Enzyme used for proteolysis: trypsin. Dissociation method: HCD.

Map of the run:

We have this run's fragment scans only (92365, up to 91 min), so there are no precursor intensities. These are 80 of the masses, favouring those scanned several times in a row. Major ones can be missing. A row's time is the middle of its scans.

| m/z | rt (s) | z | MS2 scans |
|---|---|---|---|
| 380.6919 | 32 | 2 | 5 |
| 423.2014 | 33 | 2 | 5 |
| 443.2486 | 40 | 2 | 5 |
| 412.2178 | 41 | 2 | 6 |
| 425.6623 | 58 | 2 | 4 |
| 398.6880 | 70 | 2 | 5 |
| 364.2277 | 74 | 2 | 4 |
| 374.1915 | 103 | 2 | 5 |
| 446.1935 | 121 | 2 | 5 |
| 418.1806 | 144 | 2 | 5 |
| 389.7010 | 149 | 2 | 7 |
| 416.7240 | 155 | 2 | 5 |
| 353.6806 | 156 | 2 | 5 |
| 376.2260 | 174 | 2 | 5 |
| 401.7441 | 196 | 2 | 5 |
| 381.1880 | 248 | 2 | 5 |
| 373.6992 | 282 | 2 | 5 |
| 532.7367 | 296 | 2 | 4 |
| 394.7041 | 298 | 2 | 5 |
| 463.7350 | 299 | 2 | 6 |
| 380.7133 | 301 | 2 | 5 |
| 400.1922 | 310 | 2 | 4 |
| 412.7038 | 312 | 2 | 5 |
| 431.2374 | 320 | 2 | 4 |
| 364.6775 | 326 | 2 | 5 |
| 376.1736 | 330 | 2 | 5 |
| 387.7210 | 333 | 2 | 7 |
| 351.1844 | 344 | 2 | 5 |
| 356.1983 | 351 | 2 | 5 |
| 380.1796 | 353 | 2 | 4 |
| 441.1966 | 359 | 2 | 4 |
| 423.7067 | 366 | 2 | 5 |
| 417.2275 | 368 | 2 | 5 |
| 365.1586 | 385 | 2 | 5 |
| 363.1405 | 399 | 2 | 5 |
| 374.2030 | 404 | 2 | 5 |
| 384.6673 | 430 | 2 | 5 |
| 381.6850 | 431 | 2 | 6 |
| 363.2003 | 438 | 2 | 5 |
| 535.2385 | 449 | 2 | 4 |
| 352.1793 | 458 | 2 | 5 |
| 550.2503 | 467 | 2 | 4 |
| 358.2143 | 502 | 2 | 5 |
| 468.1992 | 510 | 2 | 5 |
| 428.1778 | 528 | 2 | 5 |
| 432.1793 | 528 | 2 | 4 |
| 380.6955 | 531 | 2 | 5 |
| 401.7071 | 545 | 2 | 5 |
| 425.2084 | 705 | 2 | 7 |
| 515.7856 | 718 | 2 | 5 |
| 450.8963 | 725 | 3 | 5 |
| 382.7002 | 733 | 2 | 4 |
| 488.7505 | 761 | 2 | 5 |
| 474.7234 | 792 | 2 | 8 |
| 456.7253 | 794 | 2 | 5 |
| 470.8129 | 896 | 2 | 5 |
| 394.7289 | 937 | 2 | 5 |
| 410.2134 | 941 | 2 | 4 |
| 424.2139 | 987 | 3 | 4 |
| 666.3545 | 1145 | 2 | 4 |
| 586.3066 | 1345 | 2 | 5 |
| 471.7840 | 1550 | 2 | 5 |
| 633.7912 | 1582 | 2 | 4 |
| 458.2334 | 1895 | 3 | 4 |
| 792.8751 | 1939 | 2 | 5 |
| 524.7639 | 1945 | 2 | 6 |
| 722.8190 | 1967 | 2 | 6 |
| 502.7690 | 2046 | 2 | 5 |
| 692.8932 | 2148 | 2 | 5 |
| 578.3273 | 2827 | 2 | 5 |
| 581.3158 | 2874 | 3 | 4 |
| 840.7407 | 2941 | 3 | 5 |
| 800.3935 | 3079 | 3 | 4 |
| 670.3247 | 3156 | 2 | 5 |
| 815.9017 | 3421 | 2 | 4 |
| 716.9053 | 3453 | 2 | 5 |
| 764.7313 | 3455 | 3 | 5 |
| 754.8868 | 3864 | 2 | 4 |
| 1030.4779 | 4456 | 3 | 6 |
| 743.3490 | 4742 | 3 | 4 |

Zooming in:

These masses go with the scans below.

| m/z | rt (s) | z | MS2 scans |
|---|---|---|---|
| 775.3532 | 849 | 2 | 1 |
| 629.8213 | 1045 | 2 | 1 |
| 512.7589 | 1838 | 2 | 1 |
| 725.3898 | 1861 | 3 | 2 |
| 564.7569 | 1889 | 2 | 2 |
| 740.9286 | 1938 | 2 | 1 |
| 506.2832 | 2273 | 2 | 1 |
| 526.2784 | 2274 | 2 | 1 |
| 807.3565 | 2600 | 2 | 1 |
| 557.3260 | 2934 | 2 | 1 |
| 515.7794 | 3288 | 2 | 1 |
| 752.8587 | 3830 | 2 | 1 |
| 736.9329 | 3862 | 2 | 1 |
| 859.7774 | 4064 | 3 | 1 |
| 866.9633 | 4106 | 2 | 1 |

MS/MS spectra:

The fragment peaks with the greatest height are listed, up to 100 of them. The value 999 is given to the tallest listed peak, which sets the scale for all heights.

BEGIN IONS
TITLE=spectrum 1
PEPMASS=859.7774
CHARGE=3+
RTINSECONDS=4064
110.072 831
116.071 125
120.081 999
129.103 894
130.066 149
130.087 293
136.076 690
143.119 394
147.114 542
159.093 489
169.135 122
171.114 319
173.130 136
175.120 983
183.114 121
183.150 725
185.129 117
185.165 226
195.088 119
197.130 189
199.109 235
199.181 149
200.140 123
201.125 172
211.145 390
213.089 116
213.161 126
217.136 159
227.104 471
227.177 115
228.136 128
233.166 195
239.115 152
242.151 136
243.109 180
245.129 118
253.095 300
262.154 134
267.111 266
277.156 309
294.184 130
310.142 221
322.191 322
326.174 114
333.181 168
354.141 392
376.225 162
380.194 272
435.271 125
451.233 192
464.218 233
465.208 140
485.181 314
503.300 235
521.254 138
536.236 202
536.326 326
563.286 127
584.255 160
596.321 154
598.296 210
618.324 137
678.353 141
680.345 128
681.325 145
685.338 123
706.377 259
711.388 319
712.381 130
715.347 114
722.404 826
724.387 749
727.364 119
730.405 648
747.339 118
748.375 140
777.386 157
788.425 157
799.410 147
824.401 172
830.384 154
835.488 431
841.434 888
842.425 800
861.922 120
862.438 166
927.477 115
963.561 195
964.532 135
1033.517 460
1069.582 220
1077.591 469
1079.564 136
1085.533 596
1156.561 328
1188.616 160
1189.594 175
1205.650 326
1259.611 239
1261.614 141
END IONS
Hits:
- ILMHTQPPDPELQNQIWTIFR	99%
Fragment assignments:
| m/z | ion |
|---|---|
| 175.12 | y1 |
| 322.19 | y2 |
| 435.27 | y3 |
| 536.33 | y4 |
| 722.40 | y5 |
| 835.49 | y6 |
| 1077.59 | y8 |
| 1205.65 | y9 |
| 927.48 | y15²⁺ |
| 227.18 | b2 |
| 596.32 | b5 |
| 724.39 | b6 |
| 1033.52 | b9 |
| 1259.61 | b11 |
| 1188.62 | y9-NH3 |
| 706.38 | b6-H2O |
| 451.23 | b8-NH3²⁺ |
| 199.18 | a2 |
| 310.14 | int PPD |
| 536.24 | int PPDPE |
| 110.07 | immonium H |
| 120.08 | immonium F |
| 159.09 | immonium W |

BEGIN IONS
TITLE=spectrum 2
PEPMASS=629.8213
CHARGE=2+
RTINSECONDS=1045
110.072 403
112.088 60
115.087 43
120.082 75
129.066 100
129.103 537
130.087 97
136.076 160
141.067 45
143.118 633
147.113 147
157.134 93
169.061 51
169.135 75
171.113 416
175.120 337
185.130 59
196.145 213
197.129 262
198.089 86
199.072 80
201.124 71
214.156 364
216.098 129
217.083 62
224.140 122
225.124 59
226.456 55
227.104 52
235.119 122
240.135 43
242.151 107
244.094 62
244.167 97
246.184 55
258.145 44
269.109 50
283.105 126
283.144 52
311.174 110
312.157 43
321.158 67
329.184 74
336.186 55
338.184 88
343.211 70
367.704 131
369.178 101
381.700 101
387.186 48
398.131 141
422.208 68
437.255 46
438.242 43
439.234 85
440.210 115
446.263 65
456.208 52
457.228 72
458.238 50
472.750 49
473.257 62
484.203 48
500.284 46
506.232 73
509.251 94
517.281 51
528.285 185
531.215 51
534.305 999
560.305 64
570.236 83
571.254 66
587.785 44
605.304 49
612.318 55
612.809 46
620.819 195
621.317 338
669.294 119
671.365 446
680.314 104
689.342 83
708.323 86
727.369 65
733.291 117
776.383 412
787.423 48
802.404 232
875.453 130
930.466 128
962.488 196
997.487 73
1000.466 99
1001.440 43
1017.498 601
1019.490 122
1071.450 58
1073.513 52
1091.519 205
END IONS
Hits:
- QLSQMHPVYR	99%
Fragment assignments:
| m/z | ion |
|---|---|
| 175.12 | y1 |
| 338.18 | y2 |
| 437.26 | y3 |
| 534.31 | y4 |
| 671.37 | y5 |
| 336.19 | y5²⁺ |
| 802.40 | y6 |
| 930.47 | y7 |
| 1017.50 | y8 |
| 509.25 | y8²⁺ |
| 242.15 | b2 |
| 329.18 | b3 |
| 321.16 | y2-NH3 |
| 517.28 | y4-NH3 |
| 457.23 | y7-NH3²⁺ |
| 1000.47 | y8-NH3 |
| 224.14 | b2-H2O |
| 225.12 | b2-NH3 |
| 311.17 | b3-H2O |
| 312.16 | b3-NH3 |
| 439.23 | b4-H2O |
| 571.25 | b5-NH3 |
| 708.32 | b6-NH3 |
| 214.16 | a2 |
| 620.82 | p-H2O²⁺ |
| 621.32 | p-NH3²⁺ |
| 169.14 | int PV-CO |
| 197.13 | int PV |
| 198.09 | int SQ-H2O |
| 201.12 | int LS |
| 216.10 | int SQ |
| 235.12 | int HP |
| 269.11 | int MH |
| 484.20 | int SQMH |
| 110.07 | immonium H |
| 112.09 | immonium R-NH3 |
| 136.08 | immonium Y |

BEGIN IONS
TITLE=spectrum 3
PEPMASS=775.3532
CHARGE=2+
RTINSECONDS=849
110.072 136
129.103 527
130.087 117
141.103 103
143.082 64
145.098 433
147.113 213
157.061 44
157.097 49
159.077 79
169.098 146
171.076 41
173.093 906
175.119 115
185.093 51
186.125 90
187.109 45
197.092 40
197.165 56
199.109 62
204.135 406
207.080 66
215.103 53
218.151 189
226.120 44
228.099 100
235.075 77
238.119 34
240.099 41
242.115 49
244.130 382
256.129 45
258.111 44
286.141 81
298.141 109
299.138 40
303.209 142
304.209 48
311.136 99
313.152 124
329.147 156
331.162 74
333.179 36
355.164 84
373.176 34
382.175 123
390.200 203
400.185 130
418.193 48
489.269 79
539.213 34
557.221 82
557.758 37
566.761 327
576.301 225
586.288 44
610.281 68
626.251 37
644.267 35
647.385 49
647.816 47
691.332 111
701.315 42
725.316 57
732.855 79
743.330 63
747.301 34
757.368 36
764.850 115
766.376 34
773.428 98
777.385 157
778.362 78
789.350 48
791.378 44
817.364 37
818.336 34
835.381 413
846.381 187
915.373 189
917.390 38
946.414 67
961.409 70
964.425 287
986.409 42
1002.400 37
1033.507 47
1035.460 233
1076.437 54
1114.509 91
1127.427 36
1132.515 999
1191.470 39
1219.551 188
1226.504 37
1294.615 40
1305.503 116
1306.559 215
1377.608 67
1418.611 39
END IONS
Hits:
- KINDDDGPMEEQR via the M+3 peak	90%
Fragment assignments:
| m/z | ion |
|---|---|
| 175.12 | y1 |
| 789.35 | y6 |
| 846.38 | y7 |
| 961.41 | y8 |
| 1076.44 | y9 |
| 1191.47 | y10 |
| 1305.50 | y11 |
| 1418.61 | y12 |
| 586.29 | b5 |
| 701.32 | b6 |
| 1226.50 | b11-H2O |
| 764.85 | p-H2O²⁺ |

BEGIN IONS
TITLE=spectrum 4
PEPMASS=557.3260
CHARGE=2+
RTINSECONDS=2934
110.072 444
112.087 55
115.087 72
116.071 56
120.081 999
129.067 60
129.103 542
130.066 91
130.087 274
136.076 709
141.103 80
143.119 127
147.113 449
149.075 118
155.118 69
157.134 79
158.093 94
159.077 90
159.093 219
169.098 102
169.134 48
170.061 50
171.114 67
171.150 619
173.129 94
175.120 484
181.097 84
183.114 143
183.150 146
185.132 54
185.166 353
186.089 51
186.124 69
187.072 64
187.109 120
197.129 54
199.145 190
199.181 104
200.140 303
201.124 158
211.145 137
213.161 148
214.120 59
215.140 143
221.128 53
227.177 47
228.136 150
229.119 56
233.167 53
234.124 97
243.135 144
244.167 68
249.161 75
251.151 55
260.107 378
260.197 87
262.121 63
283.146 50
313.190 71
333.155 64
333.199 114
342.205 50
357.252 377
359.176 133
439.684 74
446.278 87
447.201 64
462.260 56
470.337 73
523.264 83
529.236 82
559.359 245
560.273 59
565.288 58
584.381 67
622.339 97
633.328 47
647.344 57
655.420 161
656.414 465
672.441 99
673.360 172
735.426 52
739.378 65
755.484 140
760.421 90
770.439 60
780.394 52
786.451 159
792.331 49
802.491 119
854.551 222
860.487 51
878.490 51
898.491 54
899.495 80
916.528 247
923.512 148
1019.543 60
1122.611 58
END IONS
Hits:
- MQVVPLLASR	99%
Fragment assignments:
| m/z | ion |
|---|---|
| 175.12 | y1 |
| 446.28 | y4 |
| 559.36 | y5 |
| 656.41 | y6 |
| 755.48 | y7 |
| 854.55 | y8 |
| 260.11 | b2 |
| 359.18 | b3 |
| 158.09 | y1-NH3 |
| 112.09 | immonium R-NH3 |

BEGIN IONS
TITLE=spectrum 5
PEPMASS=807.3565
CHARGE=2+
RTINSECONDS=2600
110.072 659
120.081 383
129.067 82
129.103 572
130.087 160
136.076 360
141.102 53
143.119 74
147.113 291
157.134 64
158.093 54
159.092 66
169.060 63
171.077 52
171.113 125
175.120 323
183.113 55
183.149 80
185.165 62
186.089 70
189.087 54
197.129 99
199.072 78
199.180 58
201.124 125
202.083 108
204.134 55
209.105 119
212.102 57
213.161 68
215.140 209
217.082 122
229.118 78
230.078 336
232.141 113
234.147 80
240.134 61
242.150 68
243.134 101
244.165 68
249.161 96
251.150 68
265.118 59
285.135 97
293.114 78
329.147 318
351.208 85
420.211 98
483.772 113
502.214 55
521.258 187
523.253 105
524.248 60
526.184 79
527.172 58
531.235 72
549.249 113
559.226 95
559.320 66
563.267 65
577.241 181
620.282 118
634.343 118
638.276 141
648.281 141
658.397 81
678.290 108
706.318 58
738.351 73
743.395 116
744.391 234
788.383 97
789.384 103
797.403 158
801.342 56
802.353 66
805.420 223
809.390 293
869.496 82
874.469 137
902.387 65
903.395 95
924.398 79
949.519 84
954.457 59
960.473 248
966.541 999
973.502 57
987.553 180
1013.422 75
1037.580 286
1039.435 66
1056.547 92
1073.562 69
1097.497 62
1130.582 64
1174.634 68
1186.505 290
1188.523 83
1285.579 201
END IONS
Hits:
- NDVVFDDAAYEAER	99%
Fragment assignments:
| m/z | ion |
|---|---|
| 175.12 | y1 |
| 738.35 | y6 |
| 809.39 | y7 |
| 924.40 | y8 |
| 1039.44 | y9 |
| 1186.51 | y10 |
| 1285.58 | y11 |
| 230.08 | b2 |
| 329.15 | b3 |
| 158.09 | y1-NH3 |
| 202.08 | a2 |
| 120.08 | immonium F |
| 136.08 | immonium Y |

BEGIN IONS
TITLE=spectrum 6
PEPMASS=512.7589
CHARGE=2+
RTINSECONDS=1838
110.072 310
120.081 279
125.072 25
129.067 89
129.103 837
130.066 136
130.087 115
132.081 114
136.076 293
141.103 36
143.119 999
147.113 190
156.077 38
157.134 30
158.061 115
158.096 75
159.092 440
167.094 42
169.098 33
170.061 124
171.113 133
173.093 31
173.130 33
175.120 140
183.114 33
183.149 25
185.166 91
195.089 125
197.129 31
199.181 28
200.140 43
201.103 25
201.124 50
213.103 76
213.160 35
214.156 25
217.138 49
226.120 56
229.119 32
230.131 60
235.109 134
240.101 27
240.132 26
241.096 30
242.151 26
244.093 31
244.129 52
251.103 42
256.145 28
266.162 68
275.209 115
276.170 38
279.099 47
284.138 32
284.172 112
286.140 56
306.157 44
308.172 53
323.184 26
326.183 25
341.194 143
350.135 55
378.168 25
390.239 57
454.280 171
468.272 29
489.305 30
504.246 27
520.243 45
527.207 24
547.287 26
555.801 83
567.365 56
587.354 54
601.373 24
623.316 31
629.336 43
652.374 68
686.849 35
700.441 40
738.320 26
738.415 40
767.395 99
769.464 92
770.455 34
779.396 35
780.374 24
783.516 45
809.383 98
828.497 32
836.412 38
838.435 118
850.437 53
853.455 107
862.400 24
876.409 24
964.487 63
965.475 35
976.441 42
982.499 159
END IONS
Hits:
- WADYVDKK	98%
Fragment assignments:
| m/z | ion |
|---|---|
| 147.11 | y1 |
| 275.21 | y2 |
| 390.24 | y3 |
| 489.31 | y4 |
| 652.37 | y5 |
| 767.40 | y6 |
| 838.44 | y7 |
| 129.10 | y1-H2O |
| 130.09 | y1-NH3 |
| 230.13 | a2 |
| 504.25 | p-NH3²⁺ |
| 136.08 | immonium Y |
| 159.09 | immonium W |

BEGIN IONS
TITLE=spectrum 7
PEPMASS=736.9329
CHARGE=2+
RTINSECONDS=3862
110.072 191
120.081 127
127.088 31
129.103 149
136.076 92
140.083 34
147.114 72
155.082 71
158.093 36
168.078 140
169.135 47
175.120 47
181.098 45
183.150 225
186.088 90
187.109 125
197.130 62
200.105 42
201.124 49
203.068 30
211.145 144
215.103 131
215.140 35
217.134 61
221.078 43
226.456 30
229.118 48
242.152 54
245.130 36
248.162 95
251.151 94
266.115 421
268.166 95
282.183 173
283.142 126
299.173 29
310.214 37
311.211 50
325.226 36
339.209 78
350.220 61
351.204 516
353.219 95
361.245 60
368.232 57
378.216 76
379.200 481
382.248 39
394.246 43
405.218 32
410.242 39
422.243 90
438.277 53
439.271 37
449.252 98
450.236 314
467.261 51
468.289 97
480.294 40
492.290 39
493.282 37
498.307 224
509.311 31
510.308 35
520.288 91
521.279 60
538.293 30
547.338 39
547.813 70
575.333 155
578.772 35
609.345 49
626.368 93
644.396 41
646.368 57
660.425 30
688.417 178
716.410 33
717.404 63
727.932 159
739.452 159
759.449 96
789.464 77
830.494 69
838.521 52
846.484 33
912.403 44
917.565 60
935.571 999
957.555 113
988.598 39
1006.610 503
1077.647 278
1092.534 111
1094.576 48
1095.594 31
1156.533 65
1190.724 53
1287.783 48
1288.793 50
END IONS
Hits:
- QGPLAAPVLQHLTK	99%
Fragment assignments:
| m/z | ion |
|---|---|
| 147.11 | y1 |
| 248.16 | y2 |
| 361.25 | y3 |
| 498.31 | y4 |
| 626.37 | y5 |
| 739.45 | y6 |
| 838.52 | y7 |
| 935.57 | y8 |
| 468.29 | y8²⁺ |
| 1006.61 | y9 |
| 1077.65 | y10 |
| 1190.72 | y11 |
| 1287.78 | y12 |
| 644.40 | y12²⁺ |
| 186.09 | b2 |
| 283.14 | b3 |
| 467.26 | b5 |
| 129.10 | y1-H2O |
| 480.29 | y4-H2O |
| 609.35 | y5-NH3 |
| 917.57 | y8-H2O |
| 988.60 | y9-H2O |
| 168.08 | b2-H2O |
| 266.12 | b3-NH3 |
| 378.22 | b4-H2O |
| 379.20 | b4-NH3 |
| 449.25 | b5-H2O |
| 450.24 | b5-NH3 |
| 520.29 | b6-H2O |
| 521.28 | b6-NH3 |
| 716.41 | b8-H2O |
| 717.40 | b8-NH3 |
| 957.56 | b10-H2O |
| 1095.59 | b11-NH3 |
| 547.81 | b11-H2O²⁺ |
| 158.09 | a2 |
| 439.27 | a5 |
| 727.93 | p-H2O²⁺ |
| 127.09 | int GP-CO |
| 155.08 | int GP |
| 169.14 | int PV-CO |
| 183.15 | int PL-CO |
| 197.13 | int PV |
| 211.15 | int PL |
| 215.14 | int LT |
| 242.15 | int LQ |
| 251.15 | int HL |
| 268.17 | int GPL |
| 282.18 | int PLA |
| 310.21 | int PVL |
| 353.22 | int PLAA |
| 575.33 | int PVLQH |
| 688.42 | int PVLQHL |
| 110.07 | immonium H |
| 1288.79 | y12 isotope |

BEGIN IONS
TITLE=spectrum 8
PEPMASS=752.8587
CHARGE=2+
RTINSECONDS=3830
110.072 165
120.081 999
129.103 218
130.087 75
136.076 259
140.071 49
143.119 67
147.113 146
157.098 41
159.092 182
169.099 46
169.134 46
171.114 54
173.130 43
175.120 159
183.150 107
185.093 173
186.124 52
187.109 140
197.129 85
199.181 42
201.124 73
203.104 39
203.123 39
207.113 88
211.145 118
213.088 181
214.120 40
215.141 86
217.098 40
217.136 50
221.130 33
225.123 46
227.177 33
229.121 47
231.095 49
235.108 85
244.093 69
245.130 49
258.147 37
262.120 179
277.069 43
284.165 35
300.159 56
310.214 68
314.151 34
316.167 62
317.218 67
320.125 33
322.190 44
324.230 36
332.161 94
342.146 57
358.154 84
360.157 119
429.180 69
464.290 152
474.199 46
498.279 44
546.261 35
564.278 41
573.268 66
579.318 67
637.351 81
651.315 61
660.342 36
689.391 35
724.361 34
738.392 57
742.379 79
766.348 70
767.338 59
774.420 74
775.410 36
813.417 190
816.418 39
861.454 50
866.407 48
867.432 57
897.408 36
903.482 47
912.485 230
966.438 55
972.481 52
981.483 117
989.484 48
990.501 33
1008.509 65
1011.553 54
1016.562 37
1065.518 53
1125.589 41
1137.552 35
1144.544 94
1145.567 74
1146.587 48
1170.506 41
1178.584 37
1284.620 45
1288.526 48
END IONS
Hits:
- AYFDFSPIPEYR	99%
Fragment assignments:
| m/z | ion |
|---|---|
| 175.12 | y1 |
| 564.28 | y4 |
| 774.42 | y6 |
| 861.45 | y7 |
| 1008.51 | y8 |
| 235.11 | b2 |
| 546.26 | y4-H2O |
| 660.34 | y5-NH3 |
| 990.50 | y8-H2O |
| 217.10 | b2-H2O |
| 207.11 | a2 |
| 314.15 | int FSP-H2O |
| 332.16 | int FSP |
| 120.08 | immonium F |
| 136.08 | immonium Y |
Likely also present: ETFNVVAYDFGIK [z=2] - y1 147.11, y3 317.22, y4 464.29, y5 579.32, y6 742.38, y7 813.42, y8 912.49, y9 1011.55

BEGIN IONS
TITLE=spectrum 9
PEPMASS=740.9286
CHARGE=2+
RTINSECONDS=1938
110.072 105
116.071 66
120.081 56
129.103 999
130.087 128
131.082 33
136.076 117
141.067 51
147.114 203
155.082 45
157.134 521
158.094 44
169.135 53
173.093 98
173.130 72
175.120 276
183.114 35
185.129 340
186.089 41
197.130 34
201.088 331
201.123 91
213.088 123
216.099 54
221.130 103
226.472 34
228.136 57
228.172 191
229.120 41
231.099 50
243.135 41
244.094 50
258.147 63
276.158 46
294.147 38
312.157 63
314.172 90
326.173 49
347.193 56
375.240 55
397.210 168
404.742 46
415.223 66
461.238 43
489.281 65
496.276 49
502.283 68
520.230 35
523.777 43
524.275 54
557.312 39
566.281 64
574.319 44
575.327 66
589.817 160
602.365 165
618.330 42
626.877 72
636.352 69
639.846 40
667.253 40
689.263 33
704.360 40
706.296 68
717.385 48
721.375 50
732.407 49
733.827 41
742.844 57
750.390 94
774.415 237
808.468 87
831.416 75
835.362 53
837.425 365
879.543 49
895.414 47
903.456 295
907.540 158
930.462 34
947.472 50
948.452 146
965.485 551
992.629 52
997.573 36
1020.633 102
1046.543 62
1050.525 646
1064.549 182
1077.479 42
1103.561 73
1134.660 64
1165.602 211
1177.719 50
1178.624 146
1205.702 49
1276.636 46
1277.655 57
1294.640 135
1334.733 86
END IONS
Hits:
- VEVRPNLVLNAEK	90%
Fragment assignments:
| m/z | ion |
|---|---|
| 147.11 | y1 |
| 276.16 | y2 |
| 347.19 | y3 |
| 461.24 | y4 |
| 574.32 | y5 |
| 997.57 | y9 |
| 626.88 | y11²⁺ |
| 229.12 | b2 |
| 808.47 | b7 |
| 404.74 | b7²⁺ |
| 907.54 | b8 |
| 1020.63 | b9 |
| 1134.66 | b10 |
| 1205.70 | b11 |
| 1334.73 | b12 |
| 129.10 | y1-H2O |
| 130.09 | y1-NH3 |
| 258.15 | y2-H2O |
| 201.12 | a2 |
| 879.54 | a8 |
| 992.63 | a9 |
| 1177.72 | a11 |
| 732.41 | p-NH3²⁺ |
Likely also present: AEVKFEGDTLVNR [z=2] - y1 175.12, b2 201.09, y5 602.37, b6 704.36, y7 774.42, y8 903.46, y9 1050.53, y10 1178.62

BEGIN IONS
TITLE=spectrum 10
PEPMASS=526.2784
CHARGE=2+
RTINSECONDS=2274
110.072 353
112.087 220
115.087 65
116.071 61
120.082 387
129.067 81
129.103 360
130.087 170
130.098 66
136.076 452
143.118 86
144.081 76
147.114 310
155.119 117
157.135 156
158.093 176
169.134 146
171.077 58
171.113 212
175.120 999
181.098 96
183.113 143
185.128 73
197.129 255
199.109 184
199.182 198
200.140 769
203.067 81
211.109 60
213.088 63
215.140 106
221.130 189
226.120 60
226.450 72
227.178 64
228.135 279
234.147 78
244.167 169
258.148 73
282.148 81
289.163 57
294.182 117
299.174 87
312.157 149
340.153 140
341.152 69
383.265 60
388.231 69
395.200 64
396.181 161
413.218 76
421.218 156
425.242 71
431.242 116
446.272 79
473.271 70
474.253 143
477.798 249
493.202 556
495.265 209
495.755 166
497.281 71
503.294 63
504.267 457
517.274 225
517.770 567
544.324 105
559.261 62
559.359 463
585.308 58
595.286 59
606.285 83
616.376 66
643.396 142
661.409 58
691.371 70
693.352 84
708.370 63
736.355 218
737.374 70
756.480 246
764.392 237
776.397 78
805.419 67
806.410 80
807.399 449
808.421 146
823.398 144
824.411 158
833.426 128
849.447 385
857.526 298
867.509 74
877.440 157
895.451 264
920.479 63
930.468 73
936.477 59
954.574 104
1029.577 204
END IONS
Hits:
- NLAGDIIGTR, carrying a sodium ion in place of a proton (+21.982 Da) at an undetermined site	90%
Fragment assignments:
| m/z | ion |
|---|---|
| 175.12 | y1 |
| 446.27 | y4 |
| 559.36 | y5 |
| 824.41 | y8 |
| 228.14 | b2 |
| 299.17 | b3 |
| 493.20 | b5 |
| 606.29 | b6 |
| 776.40 | b8 |
| 877.44 | b9 |
| 158.09 | y1-NH3 |
| 736.36 | y7-NH3 |
| 806.41 | y8-H2O |
| 807.40 | y8-NH3 |
| 920.48 | y9-NH3 |
| 211.11 | b2-NH3 |
| 282.15 | b3-NH3 |
| 200.14 | a2 |
| 849.45 | a9 |
| 517.27 | p-H2O²⁺ |
| 517.77 | p-NH3²⁺ |
| 112.09 | immonium R-NH3 |

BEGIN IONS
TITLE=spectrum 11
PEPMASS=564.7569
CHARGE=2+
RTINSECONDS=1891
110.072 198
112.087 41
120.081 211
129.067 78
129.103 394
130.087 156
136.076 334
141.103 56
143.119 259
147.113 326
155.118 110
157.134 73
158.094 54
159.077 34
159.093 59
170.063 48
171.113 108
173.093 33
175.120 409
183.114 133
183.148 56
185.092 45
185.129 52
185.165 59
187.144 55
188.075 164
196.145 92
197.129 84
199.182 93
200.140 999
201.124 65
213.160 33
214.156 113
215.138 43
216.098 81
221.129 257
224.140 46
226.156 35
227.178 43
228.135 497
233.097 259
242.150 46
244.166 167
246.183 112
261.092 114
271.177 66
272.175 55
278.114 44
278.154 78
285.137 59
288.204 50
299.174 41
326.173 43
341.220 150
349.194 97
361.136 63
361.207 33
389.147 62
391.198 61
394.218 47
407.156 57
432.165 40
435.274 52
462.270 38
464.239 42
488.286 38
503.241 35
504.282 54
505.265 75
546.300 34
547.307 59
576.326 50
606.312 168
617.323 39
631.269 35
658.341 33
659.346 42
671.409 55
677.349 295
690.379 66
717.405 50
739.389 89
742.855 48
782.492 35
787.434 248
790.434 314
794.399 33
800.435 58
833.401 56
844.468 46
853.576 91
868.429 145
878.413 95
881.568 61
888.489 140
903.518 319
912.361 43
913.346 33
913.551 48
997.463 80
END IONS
Hits:
- MEEYNLAMK	99%
Fragment assignments:
| m/z | ion |
|---|---|
| 147.11 | y1 |
| 278.15 | y2 |
| 349.19 | y3 |
| 462.27 | y4 |
| 576.33 | y5 |
| 739.39 | y6 |
| 868.43 | y7 |
| 997.46 | y8 |
| 261.09 | b2 |
| 129.10 | y1-H2O |
| 130.09 | y1-NH3 |
| 233.10 | a2 |
| 136.08 | immonium Y |

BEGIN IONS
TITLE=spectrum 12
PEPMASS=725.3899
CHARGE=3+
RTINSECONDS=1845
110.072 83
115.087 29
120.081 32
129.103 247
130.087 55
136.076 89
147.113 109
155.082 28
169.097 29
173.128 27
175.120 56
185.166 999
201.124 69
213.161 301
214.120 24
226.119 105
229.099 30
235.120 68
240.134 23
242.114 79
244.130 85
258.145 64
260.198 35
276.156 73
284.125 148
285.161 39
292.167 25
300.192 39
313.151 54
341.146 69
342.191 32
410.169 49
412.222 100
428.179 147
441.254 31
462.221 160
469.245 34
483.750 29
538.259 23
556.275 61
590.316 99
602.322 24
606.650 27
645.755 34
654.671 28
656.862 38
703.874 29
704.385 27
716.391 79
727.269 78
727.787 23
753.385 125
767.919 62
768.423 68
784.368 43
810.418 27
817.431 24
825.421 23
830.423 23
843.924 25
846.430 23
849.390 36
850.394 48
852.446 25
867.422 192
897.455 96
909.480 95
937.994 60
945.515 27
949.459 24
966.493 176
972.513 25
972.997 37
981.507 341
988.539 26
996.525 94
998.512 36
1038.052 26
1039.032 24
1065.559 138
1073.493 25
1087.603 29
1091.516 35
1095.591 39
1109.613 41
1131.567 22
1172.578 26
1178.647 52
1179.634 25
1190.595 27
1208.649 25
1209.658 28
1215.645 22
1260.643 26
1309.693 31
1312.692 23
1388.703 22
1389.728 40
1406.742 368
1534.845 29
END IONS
Hits: no reliable match

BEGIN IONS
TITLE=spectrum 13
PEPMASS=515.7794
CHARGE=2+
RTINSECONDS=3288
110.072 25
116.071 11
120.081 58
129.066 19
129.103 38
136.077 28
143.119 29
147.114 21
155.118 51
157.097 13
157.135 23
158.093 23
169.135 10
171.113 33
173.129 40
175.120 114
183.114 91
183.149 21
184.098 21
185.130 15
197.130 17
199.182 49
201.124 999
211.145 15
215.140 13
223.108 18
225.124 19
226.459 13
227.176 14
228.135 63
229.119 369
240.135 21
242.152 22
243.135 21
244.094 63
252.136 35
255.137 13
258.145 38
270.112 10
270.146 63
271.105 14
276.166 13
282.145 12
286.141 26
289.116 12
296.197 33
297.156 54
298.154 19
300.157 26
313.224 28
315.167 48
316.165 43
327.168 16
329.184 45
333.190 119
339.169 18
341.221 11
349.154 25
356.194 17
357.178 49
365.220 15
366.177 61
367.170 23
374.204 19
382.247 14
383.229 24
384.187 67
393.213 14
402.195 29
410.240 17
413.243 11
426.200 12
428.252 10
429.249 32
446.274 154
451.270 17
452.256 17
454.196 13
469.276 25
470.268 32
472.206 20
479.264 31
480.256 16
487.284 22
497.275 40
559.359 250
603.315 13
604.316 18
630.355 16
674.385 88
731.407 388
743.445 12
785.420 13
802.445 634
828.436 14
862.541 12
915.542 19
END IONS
Against scan 10, this peptide measures about 21.00 Da lighter. Recurring here: scan 10's y1, y4 and y5. Moved by the same mass: scan 10's b5 to 472.21.
Hits:
- N(deam)LAGDIIGTR	99%
Fragment assignments:
| m/z | ion |
|---|---|
| 175.12 | y1 |
| 276.17 | y2 |
| 333.19 | y3 |
| 446.27 | y4 |
| 559.36 | y5 |
| 674.39 | y6 |
| 731.41 | y7 |
| 802.45 | y8 |
| 229.12 | b2 |
| 300.16 | b3 |
| 357.18 | b4 |
| 472.21 | b5 |
| 158.09 | y1-NH3 |
| 316.17 | y3-NH3 |
| 429.25 | y4-NH3 |
| 329.18 | y6-NH3²⁺ |
| 785.42 | y8-NH3 |
| 393.21 | y8-NH3²⁺ |
| 282.15 | b3-H2O |
| 339.17 | b4-H2O |
| 454.20 | b5-H2O |
| 201.12 | a2 |
| 129.07 | int AG |
| 143.12 | int IG-CO |
| 157.14 | int LA-CO |
| 171.11 | int IG |
| 185.13 | int LA |
| 199.18 | int II-CO |
| 227.18 | int II |
| 242.15 | int LAG |
| 244.09 | int AGD |
| 286.14 | int GDI |

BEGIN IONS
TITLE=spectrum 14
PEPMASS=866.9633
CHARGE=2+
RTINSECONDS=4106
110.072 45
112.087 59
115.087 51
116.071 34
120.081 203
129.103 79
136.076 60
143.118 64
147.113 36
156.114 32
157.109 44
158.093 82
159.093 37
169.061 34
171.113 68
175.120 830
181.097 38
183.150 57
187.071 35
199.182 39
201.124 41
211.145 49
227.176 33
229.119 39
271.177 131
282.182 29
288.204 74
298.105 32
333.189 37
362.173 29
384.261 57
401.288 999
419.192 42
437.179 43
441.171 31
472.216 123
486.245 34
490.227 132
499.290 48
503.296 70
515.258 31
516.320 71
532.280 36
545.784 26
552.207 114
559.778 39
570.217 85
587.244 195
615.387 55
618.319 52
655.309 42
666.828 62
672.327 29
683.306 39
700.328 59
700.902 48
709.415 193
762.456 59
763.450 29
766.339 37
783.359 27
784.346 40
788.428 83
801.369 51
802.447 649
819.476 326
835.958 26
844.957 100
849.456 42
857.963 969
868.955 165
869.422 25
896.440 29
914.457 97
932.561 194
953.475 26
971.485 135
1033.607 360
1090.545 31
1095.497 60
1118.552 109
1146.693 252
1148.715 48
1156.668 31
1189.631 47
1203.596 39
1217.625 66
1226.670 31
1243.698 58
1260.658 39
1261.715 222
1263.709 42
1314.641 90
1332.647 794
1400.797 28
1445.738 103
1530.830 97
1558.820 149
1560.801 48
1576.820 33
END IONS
Hits:
- EGERDITLGFVDLLR	99%
Fragment assignments:
| m/z | ion |
|---|---|
| 175.12 | y1 |
| 288.20 | y2 |
| 401.29 | y3 |
| 516.32 | y4 |
| 615.39 | y5 |
| 762.46 | y6 |
| 819.48 | y7 |
| 932.56 | y8 |
| 1033.61 | y9 |
| 1146.69 | y10 |
| 1261.72 | y11 |
| 709.42 | y12²⁺ |
| 802.45 | y14²⁺ |
| 187.07 | b2 |
| 472.22 | b4 |
| 587.24 | b5 |
| 700.33 | b6 |
| 914.46 | b8 |
| 971.49 | b9 |
| 486.25 | b9²⁺ |
| 1118.55 | b10 |
| 559.78 | b10²⁺ |
| 1217.63 | b11 |
| 1332.65 | b12 |
| 666.83 | b12²⁺ |
| 1445.74 | b13 |
| 1558.82 | b14 |
| 157.11 | y1-H2O |
| 158.09 | y1-NH3 |
| 271.18 | y2-NH3 |
| 384.26 | y3-NH3 |
| 499.29 | y4-NH3 |
| 1243.70 | y11-H2O |
| 1400.80 | y12-NH3 |
| 700.90 | y12-NH3²⁺ |
| 169.06 | b2-H2O |
| 298.11 | b3-H2O |
| 570.22 | b5-NH3 |
| 683.31 | b6-NH3 |
| 783.36 | b7-H2O |
| 784.35 | b7-NH3 |
| 953.48 | b9-H2O |
| 1314.64 | b12-H2O |
| 1189.63 | a11 |
| 1530.83 | a14 |
| 857.96 | p-H2O²⁺ |
| 143.12 | int LG-CO |
| 171.11 | int LG |
| 199.18 | int LL-CO |
| 201.12 | int DI-CO |
| 227.18 | int LL |
| 229.12 | int DI |
| 362.17 | int FVD |
| 419.19 | int GFVD |
| 112.09 | immonium R-NH3 |
| 120.08 | immonium F |

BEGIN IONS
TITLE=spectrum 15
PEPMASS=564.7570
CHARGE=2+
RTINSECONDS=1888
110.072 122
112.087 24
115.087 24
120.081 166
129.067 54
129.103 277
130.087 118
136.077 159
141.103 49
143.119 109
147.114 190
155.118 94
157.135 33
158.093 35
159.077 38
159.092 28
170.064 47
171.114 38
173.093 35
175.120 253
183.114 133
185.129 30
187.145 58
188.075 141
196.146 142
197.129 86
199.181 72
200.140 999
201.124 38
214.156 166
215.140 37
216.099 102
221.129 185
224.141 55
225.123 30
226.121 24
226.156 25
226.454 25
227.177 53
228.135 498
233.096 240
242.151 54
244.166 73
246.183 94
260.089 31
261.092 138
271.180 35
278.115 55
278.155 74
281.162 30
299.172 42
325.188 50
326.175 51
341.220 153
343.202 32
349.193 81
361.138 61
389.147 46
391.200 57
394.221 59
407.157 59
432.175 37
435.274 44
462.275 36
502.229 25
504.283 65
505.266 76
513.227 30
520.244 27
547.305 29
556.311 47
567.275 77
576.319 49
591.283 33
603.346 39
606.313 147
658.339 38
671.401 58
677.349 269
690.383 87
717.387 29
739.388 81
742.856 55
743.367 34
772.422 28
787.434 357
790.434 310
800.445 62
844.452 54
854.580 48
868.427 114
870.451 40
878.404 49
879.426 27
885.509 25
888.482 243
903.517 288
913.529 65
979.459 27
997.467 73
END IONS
Same precursor as scan 11 and at about the same time. Shared peaks include scan 11's y1, y2, y3, y4, y5, y6, y7 and y8.
Hits:
- MEEYNLAMK	90%
Fragment assignments:
| m/z | ion |
|---|---|
| 147.11 | y1 |
| 278.16 | y2 |
| 349.19 | y3 |
| 462.28 | y4 |
| 576.32 | y5 |
| 739.39 | y6 |
| 868.43 | y7 |
| 997.47 | y8 |
| 261.09 | b2 |
| 129.10 | y1-H2O |
| 130.09 | y1-NH3 |
| 979.46 | y8-H2O |
| 233.10 | a2 |
| 136.08 | immonium Y |

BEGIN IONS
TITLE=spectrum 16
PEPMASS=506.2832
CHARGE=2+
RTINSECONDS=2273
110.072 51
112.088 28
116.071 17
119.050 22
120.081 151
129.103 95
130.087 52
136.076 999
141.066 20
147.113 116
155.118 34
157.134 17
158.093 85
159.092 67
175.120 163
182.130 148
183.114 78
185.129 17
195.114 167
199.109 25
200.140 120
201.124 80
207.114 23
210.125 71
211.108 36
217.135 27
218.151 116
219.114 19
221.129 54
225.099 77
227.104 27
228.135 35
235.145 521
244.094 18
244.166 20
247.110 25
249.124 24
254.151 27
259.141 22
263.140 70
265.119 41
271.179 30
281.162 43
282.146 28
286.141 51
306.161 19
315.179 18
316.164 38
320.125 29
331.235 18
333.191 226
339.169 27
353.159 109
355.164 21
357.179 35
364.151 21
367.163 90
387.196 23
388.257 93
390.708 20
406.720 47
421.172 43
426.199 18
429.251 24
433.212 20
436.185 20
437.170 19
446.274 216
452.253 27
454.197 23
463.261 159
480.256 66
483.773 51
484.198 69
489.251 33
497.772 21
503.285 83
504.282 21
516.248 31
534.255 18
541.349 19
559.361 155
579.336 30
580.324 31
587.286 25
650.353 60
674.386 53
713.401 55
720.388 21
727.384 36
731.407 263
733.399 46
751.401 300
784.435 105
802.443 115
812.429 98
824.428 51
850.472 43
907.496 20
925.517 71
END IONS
Hits: no confident match

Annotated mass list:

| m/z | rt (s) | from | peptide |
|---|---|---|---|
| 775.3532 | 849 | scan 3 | KINDDDGPMEEQR via the M+3 peak |
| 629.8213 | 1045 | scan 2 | QLSQMHPVYR |
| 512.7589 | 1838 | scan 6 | WADYVDKK |
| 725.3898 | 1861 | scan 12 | unlabelled |
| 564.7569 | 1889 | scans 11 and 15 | MEEYNLAMK |
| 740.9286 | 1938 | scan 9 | VEVRPNLVLNAEK |
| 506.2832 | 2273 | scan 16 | unlabelled |
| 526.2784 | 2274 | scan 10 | NLAGDIIGTR with a sodium ion in place of a proton (+21.982 Da); the site is not settled |
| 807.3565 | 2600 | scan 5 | NDVVFDDAAYEAER |
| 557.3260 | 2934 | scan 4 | MQVVPLLASR |
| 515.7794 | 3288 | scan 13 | N(deam)LAGDIIGTR |
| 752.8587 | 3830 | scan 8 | AYFDFSPIPEYR |
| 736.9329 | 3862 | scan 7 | QGPLAAPVLQHLTK |
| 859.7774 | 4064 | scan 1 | ILMHTQPPDPELQNQIWTIFR |
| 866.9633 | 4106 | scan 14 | EGERDITLGFVDLLR |